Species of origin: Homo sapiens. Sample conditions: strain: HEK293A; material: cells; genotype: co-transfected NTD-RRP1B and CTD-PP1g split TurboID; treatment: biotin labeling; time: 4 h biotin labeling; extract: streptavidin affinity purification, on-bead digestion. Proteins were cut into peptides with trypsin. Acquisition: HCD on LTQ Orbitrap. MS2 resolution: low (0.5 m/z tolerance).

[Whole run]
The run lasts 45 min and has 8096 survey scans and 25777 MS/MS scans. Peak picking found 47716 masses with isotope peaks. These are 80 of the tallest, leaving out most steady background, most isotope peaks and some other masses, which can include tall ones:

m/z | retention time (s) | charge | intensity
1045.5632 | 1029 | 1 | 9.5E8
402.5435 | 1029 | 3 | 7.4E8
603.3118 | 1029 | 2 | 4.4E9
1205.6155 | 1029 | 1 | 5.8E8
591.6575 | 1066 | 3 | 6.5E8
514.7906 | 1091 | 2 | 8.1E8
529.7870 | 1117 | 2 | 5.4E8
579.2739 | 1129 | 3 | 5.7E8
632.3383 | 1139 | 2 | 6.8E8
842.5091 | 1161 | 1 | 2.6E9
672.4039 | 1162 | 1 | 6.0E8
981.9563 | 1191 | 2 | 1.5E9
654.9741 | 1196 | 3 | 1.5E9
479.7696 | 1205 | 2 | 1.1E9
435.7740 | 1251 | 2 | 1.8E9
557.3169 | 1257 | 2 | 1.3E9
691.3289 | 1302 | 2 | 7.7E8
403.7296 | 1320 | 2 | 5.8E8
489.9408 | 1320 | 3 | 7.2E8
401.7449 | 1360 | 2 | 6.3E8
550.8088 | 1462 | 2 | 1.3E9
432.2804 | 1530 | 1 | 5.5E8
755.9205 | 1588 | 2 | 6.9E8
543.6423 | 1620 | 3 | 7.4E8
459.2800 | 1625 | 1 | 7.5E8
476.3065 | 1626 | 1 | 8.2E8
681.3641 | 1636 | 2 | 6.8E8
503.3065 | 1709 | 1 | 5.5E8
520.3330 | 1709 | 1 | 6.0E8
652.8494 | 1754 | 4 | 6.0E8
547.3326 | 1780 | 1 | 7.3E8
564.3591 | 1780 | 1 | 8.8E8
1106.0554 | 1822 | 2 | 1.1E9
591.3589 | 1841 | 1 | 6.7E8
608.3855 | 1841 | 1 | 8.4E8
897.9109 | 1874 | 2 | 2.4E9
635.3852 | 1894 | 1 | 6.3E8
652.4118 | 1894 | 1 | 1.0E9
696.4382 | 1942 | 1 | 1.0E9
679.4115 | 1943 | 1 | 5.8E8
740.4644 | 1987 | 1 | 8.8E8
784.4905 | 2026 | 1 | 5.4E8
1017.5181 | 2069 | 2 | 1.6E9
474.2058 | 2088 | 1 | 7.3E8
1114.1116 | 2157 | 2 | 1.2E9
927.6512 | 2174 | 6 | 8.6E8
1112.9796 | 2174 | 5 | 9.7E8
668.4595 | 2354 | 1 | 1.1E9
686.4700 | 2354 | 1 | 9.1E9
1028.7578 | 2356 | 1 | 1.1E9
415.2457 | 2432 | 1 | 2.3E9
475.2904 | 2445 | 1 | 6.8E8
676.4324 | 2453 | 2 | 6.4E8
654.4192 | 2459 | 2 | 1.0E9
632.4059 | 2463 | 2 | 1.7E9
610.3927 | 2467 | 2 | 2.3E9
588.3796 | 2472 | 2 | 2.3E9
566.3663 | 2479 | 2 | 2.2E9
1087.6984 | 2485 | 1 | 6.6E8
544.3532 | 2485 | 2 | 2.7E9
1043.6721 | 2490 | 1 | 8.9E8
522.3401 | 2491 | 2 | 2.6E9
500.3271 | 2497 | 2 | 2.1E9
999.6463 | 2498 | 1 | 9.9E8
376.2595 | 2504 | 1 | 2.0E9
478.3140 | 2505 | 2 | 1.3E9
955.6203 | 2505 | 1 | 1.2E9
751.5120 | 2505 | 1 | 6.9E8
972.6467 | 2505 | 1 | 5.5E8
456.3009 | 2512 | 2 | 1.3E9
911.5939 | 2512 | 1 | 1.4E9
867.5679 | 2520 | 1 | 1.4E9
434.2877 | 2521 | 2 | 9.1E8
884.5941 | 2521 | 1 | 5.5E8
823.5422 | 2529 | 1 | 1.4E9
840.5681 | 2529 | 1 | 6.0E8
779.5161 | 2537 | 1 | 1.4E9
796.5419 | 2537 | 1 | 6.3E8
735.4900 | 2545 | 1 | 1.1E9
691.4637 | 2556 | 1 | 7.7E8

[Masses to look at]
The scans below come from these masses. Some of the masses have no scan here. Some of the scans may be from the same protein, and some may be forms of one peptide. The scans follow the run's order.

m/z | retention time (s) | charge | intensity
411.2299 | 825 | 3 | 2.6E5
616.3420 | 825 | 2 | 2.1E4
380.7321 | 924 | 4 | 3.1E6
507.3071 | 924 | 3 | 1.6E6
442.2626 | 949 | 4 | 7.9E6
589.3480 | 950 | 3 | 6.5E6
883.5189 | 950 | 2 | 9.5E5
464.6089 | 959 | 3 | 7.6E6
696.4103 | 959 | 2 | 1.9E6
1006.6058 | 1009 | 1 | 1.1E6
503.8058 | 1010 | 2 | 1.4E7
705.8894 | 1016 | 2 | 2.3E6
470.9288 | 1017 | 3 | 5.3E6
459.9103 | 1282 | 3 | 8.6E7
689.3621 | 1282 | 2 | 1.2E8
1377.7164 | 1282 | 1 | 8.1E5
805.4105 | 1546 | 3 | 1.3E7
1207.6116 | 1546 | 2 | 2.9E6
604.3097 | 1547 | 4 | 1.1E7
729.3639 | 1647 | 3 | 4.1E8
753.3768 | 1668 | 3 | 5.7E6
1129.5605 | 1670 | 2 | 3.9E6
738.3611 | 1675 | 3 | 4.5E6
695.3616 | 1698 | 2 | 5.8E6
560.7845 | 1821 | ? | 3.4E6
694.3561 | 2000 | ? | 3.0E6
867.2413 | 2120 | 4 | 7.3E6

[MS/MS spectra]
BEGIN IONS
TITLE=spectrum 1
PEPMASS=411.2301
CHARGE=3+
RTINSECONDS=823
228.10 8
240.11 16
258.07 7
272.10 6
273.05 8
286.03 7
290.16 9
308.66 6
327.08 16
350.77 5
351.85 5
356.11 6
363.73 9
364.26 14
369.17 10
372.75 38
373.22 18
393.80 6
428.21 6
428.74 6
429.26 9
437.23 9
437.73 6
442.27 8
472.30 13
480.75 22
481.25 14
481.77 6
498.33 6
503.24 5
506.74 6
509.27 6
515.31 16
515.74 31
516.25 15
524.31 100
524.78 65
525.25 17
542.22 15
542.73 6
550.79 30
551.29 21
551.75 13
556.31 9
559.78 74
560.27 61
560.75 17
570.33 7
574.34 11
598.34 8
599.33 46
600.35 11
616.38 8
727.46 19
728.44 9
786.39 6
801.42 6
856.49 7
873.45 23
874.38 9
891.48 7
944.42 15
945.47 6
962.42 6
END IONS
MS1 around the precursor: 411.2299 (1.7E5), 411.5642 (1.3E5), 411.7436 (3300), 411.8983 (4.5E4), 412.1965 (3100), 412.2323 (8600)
Assigned peaks: y2-NH3 = 273.05, y2 = 290.16, y6²⁺ = 372.75, b8²⁺ = 393.80, y3-NH3 = 429.26, y7²⁺ = 437.23, y8²⁺ = 480.75, y9²⁺ = 524.31, y4-NH3 = 542.22, y10-H2O²⁺ = 550.79, y10²⁺ = 559.78, b6-H2O or y5-H2O = 598.34, y5 or b6 = 616.38, b8 = 786.39, y7-NH3 = 856.49, y7 = 873.45, y7 13C = 874.38
Rank 1: LASSEKGIRDR [99%]

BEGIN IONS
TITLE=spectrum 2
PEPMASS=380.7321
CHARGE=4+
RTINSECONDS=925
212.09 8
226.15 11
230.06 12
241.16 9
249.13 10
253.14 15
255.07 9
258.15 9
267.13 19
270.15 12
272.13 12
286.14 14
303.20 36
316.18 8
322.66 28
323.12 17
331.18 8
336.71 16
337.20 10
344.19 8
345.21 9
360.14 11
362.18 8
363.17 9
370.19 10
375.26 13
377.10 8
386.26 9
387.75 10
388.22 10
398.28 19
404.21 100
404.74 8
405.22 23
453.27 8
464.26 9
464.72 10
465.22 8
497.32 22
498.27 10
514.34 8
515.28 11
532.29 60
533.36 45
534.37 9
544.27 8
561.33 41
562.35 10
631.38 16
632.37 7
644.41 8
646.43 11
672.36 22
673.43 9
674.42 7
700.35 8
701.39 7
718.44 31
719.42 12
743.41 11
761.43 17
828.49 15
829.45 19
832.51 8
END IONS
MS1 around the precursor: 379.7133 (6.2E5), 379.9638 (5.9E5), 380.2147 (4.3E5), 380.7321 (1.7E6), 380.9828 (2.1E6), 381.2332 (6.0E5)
Assigned peaks: y2-NH3 = 286.14, y2 = 303.20, y5²⁺ = 316.18, b5²⁺ = 345.21, y3-H2O = 386.26, b3 = 398.28, y3 = 404.21, y4-H2O = 514.34, y4-NH3 = 515.28, y4 = 532.29, y5 = 631.38, y5 13C = 632.37, b5-NH3 = 672.36, y6 = 718.44, y6 13C = 719.42
Rank 1: KLRQYISVKTQR [99%]

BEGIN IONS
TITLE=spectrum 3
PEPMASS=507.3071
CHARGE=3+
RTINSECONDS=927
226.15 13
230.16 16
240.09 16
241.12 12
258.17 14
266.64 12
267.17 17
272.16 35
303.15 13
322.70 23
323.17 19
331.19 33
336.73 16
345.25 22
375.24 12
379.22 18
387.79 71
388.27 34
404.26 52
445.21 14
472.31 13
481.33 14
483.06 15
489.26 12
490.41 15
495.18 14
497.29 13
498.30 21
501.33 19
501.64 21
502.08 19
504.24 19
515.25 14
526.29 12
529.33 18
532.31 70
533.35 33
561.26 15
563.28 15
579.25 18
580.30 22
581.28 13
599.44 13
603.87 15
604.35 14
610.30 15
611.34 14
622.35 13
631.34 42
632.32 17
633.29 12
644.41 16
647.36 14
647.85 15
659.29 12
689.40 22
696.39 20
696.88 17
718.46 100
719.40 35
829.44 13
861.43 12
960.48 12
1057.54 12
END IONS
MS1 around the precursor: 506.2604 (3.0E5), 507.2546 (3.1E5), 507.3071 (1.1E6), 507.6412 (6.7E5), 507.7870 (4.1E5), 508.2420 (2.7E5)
Same neutral mass as scan 2, at another charge and at about the same time. Shared peaks include that scan's b5²⁺, y2, y3, y4, y5 and y6.
Assigned peaks: y4²⁺ = 266.64, y2 = 303.15, b5²⁺ = 345.25, y3 = 404.26, b7²⁺ = 445.21, parent-H2O³⁺ = 501.64, y4-NH3 = 515.25, b4 = 526.29, y4 = 532.31, y4 13C = 533.35, y5 = 631.34, y5 13C = 632.32, b5 = 689.40, y11²⁺ = 696.39, y6 = 718.46, y6 13C = 719.40
Rank 1: KLRQYISVKTQR [99%]

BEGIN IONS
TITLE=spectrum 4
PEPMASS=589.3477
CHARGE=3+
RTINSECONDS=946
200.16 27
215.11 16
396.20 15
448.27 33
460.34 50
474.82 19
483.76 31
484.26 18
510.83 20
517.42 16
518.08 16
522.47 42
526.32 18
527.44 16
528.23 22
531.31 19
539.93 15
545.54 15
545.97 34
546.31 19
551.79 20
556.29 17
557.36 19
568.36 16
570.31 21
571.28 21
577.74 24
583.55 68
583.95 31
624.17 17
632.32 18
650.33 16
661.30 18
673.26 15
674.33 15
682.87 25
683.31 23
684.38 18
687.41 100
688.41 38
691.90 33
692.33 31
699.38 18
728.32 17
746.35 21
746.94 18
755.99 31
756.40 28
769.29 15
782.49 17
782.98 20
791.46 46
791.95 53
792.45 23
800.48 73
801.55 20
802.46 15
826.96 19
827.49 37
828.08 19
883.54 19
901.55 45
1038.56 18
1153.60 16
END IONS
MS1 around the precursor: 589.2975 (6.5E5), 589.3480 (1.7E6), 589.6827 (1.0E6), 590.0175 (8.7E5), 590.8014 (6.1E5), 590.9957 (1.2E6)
Assigned peaks: y4 = 460.34, b9-H2O²⁺ = 474.82, b9²⁺ = 483.76, y14³⁺ = 528.23, y15³⁺ = 551.79, y5-H2O = 570.31, y5-NH3 = 571.28, y10²⁺ = 577.74, parent-H2O³⁺ = 583.55, y6 = 687.41, y6 13C = 688.41, y12²⁺ = 691.90, b7 = 728.32, y13²⁺ = 755.99, y7-H2O or y14-H2O²⁺ = 782.49, y14²⁺ = 791.95, y7 = 800.48, y7 13C = 801.55, y15²⁺ = 826.96, y8 = 901.55, y9 = 1038.56, y10 = 1153.60
Rank 1: IAAKTKDHTLVQTIAR [99%]

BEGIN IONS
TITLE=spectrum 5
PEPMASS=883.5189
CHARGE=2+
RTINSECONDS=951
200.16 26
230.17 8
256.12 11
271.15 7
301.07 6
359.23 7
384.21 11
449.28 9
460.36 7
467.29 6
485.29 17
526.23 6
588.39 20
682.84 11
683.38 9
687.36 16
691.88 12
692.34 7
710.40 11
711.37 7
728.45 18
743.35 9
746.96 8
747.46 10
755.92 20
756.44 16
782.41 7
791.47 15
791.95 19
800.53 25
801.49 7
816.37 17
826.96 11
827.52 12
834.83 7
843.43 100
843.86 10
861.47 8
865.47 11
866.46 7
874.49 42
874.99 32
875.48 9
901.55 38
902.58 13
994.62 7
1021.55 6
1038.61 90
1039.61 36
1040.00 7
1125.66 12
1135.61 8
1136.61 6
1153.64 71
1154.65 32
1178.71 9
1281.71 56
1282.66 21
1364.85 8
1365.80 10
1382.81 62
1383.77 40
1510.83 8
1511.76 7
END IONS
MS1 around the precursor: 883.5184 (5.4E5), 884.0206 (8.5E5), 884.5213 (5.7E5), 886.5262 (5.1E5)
Same neutral mass as scan 4, at another charge and at about the same time. Recurring here: scan 4's y7, y8, y9, y10, y12²⁺, y13²⁺, y14²⁺ and y15²⁺.
Assigned peaks: b3 = 256.12, y3 = 359.23, b4 = 384.21, y4 = 460.36, b5-H2O = 467.29, b5 = 485.29, y5 = 588.39, y12-H2O²⁺ = 682.84, y6 = 687.36, y12²⁺ = 691.88, b7-H2O = 710.40, b7 = 728.45, y13-H2O²⁺ = 746.96, y13²⁺ = 755.92, y14²⁺ = 791.95, y7 = 800.53, y7 13C = 801.49, y15²⁺ = 826.96, b8 = 865.47, b8 13C = 866.46, parent-H2O²⁺ = 874.49, y8 = 901.55, y8 13C = 902.58, y9-NH3 = 1021.55, y9 = 1038.61, y9 13C = 1039.61, y10-H2O = 1135.61, y10 = 1153.64, y10 13C = 1154.65, b11 = 1178.71, y11 = 1281.71, y11 13C = 1282.66, y12-H2O = 1364.85, y12-NH3 = 1365.80, y12 = 1382.81, y12 13C = 1383.77, y13 = 1510.83, y13 13C = 1511.76
Rank 1: IAAKTKDHTLVQTIAR [99%]

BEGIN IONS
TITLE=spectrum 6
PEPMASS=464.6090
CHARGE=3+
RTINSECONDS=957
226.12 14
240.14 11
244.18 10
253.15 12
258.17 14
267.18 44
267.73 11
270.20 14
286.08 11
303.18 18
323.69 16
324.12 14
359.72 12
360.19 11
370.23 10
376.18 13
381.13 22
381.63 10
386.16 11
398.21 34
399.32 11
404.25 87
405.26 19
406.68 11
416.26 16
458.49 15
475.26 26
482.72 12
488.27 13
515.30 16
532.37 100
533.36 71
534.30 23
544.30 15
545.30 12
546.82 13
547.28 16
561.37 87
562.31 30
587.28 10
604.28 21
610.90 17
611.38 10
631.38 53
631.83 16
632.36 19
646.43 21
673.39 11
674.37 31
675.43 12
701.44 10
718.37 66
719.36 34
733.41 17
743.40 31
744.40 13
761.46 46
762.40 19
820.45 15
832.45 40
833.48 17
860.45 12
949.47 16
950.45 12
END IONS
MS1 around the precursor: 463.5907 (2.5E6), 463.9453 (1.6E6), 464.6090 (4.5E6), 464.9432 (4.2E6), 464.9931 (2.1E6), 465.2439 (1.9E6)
Relative to scan 2, the neutral mass is about 128.09 Da lighter. The peaks in common include that scan's y2, y3, y4, y5 and y6. Moved by the same mass: scan 2's b3 to 270.20 (b2 here).
Assigned peaks: b2-NH3 = 253.15, b2 = 270.20, y2 = 303.18, y6²⁺ = 359.72, a3 = 370.23, b6²⁺ or b3-NH3 = 381.13, b3 = 398.21, b3 13C = 399.32, y3 = 404.25, y3 13C = 405.26, y7²⁺ = 416.26, y4-NH3 = 515.30, y4 = 532.37, b4-NH3 = 544.30, b4 = 561.37, b4 13C = 562.31, y5 = 631.38, b5 = 674.37, b5 13C = 675.43, y6-NH3 = 701.44, y6 = 718.37, y6 13C = 719.36, b6-H2O = 743.40, b6-H2O 13C = 744.40, b6 = 761.46, b6 13C = 762.40, b7 = 860.45
Rank 1: LRQYISVKTQR [99%]

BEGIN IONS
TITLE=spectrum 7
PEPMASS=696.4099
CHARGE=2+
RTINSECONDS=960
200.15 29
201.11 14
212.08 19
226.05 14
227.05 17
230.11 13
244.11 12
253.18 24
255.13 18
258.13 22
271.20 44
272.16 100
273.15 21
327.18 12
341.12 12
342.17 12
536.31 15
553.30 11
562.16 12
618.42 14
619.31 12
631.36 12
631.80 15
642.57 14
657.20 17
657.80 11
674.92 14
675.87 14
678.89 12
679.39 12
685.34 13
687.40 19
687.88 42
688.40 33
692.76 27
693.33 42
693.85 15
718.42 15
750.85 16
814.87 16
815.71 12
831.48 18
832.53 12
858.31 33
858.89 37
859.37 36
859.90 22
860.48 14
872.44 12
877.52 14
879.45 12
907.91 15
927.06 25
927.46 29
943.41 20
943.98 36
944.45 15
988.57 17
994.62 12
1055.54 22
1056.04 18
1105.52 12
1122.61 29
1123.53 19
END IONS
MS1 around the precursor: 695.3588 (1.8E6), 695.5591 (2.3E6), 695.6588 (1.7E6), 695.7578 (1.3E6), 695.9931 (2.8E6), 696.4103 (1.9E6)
Assigned peaks: b2-NH3 = 253.18, y5 = 631.36, parent-H2O²⁺ = 687.88, parent-NH3²⁺ = 688.40, y6 = 718.42, y7 = 831.48, b8 = 988.57, y8 = 994.62, y9 = 1122.61, y9 13C = 1123.53
Rank 1: LRQYISVKTQR [99%]

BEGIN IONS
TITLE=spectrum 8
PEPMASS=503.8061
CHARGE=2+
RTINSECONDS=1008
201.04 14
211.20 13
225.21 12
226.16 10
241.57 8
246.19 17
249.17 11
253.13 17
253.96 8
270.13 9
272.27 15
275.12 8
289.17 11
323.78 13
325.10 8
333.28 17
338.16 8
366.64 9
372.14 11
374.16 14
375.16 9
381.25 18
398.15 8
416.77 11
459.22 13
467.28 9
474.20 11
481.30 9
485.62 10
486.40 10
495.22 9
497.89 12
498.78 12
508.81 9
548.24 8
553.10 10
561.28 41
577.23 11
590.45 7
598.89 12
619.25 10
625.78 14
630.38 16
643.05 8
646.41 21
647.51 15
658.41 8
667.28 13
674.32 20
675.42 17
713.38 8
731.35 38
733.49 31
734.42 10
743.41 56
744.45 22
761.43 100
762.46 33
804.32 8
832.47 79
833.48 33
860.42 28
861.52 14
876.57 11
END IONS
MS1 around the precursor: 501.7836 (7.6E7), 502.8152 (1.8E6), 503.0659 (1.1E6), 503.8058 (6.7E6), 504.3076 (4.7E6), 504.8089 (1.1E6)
Relative to scan 6, the neutral mass is about 385.21 Da lighter. Recurring here: that scan's b2, b3, b4, b5, b6 and b7. Moved by the same mass: scan 6's y5 to 246.19 (y2 here), y6 to 333.28 (y3 here).
Assigned peaks: y2 = 246.19, b2-NH3 = 253.13, b2 = 270.13, y3 = 333.28, b3-NH3 = 381.25, b3 = 398.15, b4 = 561.28, b5 = 674.32, b6-H2O = 743.41, b6-H2O 13C = 744.45, b6 = 761.43, b6 13C = 762.46, b7 = 860.42, b7 13C = 861.52
Rank 1: LRQYISVK [98%]

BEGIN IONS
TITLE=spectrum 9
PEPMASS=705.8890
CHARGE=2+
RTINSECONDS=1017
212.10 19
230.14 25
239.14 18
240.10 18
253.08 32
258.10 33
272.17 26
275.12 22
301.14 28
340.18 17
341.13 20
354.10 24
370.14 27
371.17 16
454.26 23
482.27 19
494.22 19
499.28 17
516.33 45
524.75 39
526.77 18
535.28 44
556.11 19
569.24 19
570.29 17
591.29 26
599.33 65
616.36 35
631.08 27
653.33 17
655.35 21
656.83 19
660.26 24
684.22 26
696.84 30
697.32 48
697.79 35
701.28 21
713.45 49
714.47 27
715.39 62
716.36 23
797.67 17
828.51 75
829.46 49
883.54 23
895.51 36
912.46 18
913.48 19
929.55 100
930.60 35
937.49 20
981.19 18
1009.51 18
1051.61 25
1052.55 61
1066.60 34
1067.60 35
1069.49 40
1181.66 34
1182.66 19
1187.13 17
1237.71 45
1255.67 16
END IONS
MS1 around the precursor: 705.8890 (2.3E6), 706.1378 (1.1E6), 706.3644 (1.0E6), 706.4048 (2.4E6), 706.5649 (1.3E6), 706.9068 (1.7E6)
Assigned peaks: b2-H2O = 212.10, b2 = 230.14, a4 = 454.26, b4 = 482.27, b9²⁺ = 526.77, y10²⁺ = 591.29, y5-NH3 = 599.33, y5 = 616.36, y11²⁺ = 655.35, parent-H2O²⁺ = 696.84, y6 = 715.39, y6 13C = 716.36, y7 = 828.51, y7 13C = 829.46, y8 = 929.55, y8 13C = 930.60, b9 = 1052.55, y9 = 1066.60, y10 = 1181.66, y10 13C = 1182.66
Rank 1: TKDHTLVQT(fo)IAR [85%]

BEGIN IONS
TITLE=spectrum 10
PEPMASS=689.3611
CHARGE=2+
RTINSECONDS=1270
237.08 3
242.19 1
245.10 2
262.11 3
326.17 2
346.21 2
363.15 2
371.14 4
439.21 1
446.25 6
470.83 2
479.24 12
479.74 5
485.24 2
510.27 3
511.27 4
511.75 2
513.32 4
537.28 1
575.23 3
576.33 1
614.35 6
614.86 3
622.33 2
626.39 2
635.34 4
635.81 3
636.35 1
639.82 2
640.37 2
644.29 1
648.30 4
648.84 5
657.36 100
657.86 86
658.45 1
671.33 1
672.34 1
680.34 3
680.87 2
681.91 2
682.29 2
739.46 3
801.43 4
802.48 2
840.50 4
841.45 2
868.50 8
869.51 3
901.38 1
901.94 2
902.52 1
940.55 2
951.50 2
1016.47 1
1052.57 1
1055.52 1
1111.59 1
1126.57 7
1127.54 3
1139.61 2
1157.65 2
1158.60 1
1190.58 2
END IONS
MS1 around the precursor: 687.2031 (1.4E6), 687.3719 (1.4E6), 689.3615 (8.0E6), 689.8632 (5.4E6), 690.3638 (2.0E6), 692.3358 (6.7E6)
Assigned peaks: y2-NH3 = 245.10, y2 = 262.11, y3-NH3 = 346.21, y4 = 510.27, y8²⁺ = 511.27, b5 = 513.32, parent-H2O²⁺ = 680.34, b7 = 739.46, a8 = 840.50, b8 = 868.50, b8 13C = 869.51
Rank 1: AVADRLLEM(ox)TSR [90%]

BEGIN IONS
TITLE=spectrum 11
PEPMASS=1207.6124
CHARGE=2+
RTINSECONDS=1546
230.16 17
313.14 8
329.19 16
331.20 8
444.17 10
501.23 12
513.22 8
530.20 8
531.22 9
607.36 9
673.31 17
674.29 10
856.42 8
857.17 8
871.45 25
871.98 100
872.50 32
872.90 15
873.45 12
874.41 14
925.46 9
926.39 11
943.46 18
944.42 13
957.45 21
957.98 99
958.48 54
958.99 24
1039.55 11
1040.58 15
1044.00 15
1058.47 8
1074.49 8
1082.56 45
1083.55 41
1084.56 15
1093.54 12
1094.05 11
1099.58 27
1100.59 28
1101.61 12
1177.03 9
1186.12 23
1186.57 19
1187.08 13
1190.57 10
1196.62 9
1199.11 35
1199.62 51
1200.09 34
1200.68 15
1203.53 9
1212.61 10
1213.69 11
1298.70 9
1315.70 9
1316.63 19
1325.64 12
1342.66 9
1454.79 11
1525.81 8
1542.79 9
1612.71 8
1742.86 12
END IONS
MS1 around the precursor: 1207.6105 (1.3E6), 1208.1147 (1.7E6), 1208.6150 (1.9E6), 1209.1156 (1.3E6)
Assigned peaks: b2 = 230.16, y2-H2O = 313.14, b3 = 329.19, y2 = 331.20, y3 = 444.17, b5 = 501.23, y4-H2O = 513.22, a6 = 530.20, y4 = 531.22, b7 = 673.31, y15²⁺ = 871.45, b9 or y7 = 873.45, b10-H2O = 926.39, y17²⁺ = 957.98, y9-NH3 = 1082.56, y9 = 1099.58, y10 = 1212.61, b13-NH3 = 1298.70, b13 = 1315.70
Rank 1: TKVGDGDLSAEEIPENEVSLRR [99%]

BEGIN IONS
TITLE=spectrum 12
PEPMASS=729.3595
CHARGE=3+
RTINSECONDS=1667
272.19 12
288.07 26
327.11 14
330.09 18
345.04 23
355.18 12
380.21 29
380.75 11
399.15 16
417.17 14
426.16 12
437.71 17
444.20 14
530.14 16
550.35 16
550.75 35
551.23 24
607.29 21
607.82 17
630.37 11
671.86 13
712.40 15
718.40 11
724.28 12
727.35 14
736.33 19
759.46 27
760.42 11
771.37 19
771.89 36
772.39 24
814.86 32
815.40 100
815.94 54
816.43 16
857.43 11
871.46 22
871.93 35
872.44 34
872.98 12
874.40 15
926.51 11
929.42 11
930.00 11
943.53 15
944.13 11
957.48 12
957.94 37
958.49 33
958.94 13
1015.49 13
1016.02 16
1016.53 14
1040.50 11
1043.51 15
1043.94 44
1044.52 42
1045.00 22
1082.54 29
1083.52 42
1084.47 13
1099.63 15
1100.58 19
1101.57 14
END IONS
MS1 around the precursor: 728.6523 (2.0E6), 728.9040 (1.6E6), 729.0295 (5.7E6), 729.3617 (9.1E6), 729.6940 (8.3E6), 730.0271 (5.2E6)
Assigned peaks: b3 = 272.19, b5-H2O or y3-H2O = 426.16, b5 or y3 = 444.20, y9²⁺ = 550.75, y10²⁺ = 607.29, y5 = 630.37, y11²⁺ = 671.86, y12²⁺ = 736.33, y6 = 759.46, y6 13C = 760.42, y13²⁺ = 771.89, y14²⁺ = 815.40, y7-NH3 = 857.43, y15²⁺ or b17²⁺ = 871.93, y7 = 874.40, y16²⁺ = 929.42, y17²⁺ = 957.94, y18²⁺ = 1015.49, y19²⁺ = 1043.94, y9-H2O = 1082.54, y9 = 1100.58, y9 13C = 1101.57
Rank 1: VGDGDLSAEEIPEN(deam)EVSLRR [75%]

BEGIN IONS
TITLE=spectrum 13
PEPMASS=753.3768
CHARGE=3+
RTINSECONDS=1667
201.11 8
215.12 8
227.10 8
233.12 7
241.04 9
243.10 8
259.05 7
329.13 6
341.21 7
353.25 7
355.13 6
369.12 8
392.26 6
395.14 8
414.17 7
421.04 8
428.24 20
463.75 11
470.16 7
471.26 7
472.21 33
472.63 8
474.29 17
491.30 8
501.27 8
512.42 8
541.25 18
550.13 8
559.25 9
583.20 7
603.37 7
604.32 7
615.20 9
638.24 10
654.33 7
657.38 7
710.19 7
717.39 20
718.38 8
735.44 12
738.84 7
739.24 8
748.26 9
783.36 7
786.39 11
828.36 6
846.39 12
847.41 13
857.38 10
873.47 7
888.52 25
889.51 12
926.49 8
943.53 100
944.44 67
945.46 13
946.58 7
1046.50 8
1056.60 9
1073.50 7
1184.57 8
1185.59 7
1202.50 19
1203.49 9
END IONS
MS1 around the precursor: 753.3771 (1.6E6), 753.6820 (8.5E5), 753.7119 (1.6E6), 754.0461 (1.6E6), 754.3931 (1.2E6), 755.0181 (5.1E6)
Against scan 11, the neutral mass is about 156.10 Da lighter. The peaks in common include that scan's b3 and b5. Shifted by that mass: scan 11's y9 to 943.53 (y8 here), y10 to 1056.60 (y9 here).
Assigned peaks: b3 = 329.13, b4-NH3 = 369.12, b10-H2O²⁺ = 463.75, y4 = 474.29, b5 = 501.27, b6-NH3 = 541.25, y5 = 603.37, y6 = 717.39, y6 13C = 718.38, b8 = 786.39, y7 = 846.39, b9 = 873.47, y8-NH3 or b10-H2O = 926.49, y8 = 943.53, y9 = 1056.60, b11 = 1073.50, b12-H2O = 1184.57, b12 = 1202.50, b12 13C = 1203.49
Rank 1: TKVGDGDLSAEEIPENEVSLR [99%]

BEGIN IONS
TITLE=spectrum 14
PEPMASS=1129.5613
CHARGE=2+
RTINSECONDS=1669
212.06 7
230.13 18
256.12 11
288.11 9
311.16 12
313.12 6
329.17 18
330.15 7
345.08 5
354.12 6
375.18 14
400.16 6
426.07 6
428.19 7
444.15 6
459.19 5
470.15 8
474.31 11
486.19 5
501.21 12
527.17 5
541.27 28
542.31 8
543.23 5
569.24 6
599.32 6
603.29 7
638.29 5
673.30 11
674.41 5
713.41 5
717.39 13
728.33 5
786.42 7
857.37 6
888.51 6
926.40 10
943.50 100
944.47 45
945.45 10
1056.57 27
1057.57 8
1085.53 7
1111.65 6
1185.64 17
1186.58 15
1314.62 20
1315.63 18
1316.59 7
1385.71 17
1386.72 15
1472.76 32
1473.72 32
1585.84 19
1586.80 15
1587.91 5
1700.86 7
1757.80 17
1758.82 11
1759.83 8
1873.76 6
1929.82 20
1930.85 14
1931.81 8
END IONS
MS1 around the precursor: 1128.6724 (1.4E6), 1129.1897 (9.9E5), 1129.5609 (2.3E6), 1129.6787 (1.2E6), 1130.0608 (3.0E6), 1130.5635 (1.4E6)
Same neutral mass as scan 13, at another charge and at about the same time. The peaks in common include that scan's b3, b5, b8, y4, y5, y6, y8 and y9.
Assigned peaks: b2-H2O = 212.06, b2 = 230.13, y2 = 288.11, b3-H2O = 311.16, b3 = 329.17, y3 = 375.18, y4 = 474.31, b5 = 501.21, b6-NH3 = 541.27, b6-NH3 13C = 542.31, y5 = 603.29, b7 = 673.30, b7 13C = 674.41, y6 = 717.39, b8 = 786.42, b10-H2O or y8-NH3 = 926.40, y8 = 943.50, y9 = 1056.57, y9 13C = 1057.57, y10 = 1185.64, y10 13C = 1186.58, y11 = 1314.62, y12 = 1385.71, y12 13C = 1386.72, y13 = 1472.76, y13 13C = 1473.72, y14 = 1585.84, y14 13C = 1586.80, y15 = 1700.86, y16 = 1757.80, y16 13C = 1758.82, y18 = 1929.82, y18 13C = 1930.85
Rank 1: TKVGDGDLSAEEIPENEVSLR [99%]

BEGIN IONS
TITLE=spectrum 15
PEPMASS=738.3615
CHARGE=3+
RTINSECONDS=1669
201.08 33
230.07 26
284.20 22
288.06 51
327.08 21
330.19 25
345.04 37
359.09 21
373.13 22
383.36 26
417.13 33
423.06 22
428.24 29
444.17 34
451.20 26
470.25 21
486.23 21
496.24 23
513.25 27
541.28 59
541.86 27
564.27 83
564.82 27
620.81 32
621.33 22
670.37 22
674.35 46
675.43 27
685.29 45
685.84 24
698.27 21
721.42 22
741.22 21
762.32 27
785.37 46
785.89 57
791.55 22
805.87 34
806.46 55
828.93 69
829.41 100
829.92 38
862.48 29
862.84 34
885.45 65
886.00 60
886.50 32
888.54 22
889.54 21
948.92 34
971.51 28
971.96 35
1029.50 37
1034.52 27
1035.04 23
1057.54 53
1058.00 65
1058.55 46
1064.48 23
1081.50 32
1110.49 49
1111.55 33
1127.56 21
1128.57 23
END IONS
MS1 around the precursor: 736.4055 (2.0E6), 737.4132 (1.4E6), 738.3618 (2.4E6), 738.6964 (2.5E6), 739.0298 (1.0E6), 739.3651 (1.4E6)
Assigned peaks: y3 or b5 = 444.17, y10²⁺ = 620.81, y11²⁺ = 685.29, y13²⁺ = 785.89, y14²⁺ = 829.41, y15²⁺ or b17²⁺ = 885.45, y17²⁺ = 971.96, y19²⁺ = 1058.00, y9 = 1127.56
Rank 1: VGDGDLSAEEIPENEVS(fo)LRR [70%]

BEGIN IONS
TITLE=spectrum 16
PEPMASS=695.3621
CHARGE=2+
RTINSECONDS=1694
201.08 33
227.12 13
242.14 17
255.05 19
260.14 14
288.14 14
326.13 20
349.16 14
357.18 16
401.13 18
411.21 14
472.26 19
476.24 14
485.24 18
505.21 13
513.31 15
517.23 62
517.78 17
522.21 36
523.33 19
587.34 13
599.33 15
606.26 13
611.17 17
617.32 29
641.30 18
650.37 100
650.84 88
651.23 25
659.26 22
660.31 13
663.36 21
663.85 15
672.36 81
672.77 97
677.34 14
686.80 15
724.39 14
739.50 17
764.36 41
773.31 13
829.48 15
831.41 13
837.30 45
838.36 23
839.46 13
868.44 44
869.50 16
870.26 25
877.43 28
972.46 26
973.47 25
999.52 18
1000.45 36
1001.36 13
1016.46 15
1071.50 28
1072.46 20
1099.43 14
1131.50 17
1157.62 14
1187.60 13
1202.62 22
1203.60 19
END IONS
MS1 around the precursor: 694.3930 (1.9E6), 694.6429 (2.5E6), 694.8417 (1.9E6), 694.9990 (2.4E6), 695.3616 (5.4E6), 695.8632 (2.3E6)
Against scan 10, the neutral mass is about 12.00 Da heavier. Shared peaks include that scan's b5, b7 and b8. Shifted by that mass, divided by the ion's charge: that scan's y4 to 522.21, y8²⁺ to 517.23.
Assigned peaks: b3 = 242.14, b4 = 357.18, a5 = 485.24, y4-NH3 = 505.21, b5 = 513.31, y8²⁺ = 517.23, y4 = 522.21, y11-H2O²⁺ = 650.84, y5 = 651.23, b7 = 739.50, y6 = 764.36, b8 = 868.44, b8 13C = 869.50, y7 = 877.43, b9 = 999.52, y8-NH3 = 1016.46, y9-NH3 = 1131.50, a11 = 1187.60
Rank 1: AVADRLLEMTS(fo)R [55%]; else AVADRLLEMT(fo)SR [25%]

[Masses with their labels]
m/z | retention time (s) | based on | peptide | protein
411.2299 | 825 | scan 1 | LASSEKGIRDR | RRP1B
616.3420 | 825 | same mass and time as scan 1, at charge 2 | LASSEKGIRDR | RRP1B
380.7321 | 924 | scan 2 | KLRQYISVKTQR | RRP1B
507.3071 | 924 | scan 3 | KLRQYISVKTQR | RRP1B
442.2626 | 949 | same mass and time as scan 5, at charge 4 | IAAKTKDHTLVQTIAR | RRP1B
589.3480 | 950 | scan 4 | IAAKTKDHTLVQTIAR | RRP1B
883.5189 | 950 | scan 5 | IAAKTKDHTLVQTIAR | RRP1B
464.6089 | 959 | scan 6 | LRQYISVKTQR | RRP1B
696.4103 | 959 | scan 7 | LRQYISVKTQR | RRP1B
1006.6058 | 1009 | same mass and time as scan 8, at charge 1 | LRQYISVK | RRP1B
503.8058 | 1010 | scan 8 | LRQYISVK | RRP1B
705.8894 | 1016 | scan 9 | TKDHTLVQT(fo)IAR | RRP1B
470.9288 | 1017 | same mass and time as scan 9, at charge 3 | TKDHTLVQT(fo)IAR | RRP1B
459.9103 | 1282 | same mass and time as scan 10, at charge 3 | AVADRLLEM(ox)TSR | RRP1B
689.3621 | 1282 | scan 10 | AVADRLLEM(ox)TSR | RRP1B
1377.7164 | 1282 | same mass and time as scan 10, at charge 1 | AVADRLLEM(ox)TSR | RRP1B
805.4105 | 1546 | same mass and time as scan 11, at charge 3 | TKVGDGDLSAEEIPENEVSLRR | RRP1B
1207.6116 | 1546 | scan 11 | TKVGDGDLSAEEIPENEVSLRR | RRP1B
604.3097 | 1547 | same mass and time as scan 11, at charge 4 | TKVGDGDLSAEEIPENEVSLRR | RRP1B
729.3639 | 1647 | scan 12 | VGDGDLSAEEIPEN(deam)EVSLRR (uncertain) | RRP1B, if the peptide is right
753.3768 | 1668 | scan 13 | TKVGDGDLSAEEIPENEVSLR | RRP1B
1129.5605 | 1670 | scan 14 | TKVGDGDLSAEEIPENEVSLR | RRP1B
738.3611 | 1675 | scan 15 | VGDGDLSAEEIPENEVS(fo)LRR (uncertain) | RRP1B, if the peptide is right
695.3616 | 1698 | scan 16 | AVADRLLEMTS(fo)R (uncertain) | RRP1B, if the peptide is right
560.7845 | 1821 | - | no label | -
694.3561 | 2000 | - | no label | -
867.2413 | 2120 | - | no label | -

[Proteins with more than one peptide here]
- Scans 1, 2, 3, 4, 5, 6, 7, 8, 9, 10, 11, 13 and 14: 9 peptides of Ribosomal RNA processing protein 1 homolog B (RRP1B, Q14684). These scans cover residues 16-26, 30-41, 199-214, 237-258 and 302-313 of its 758 residues. Scans 12, 15 and 16 may belong here too.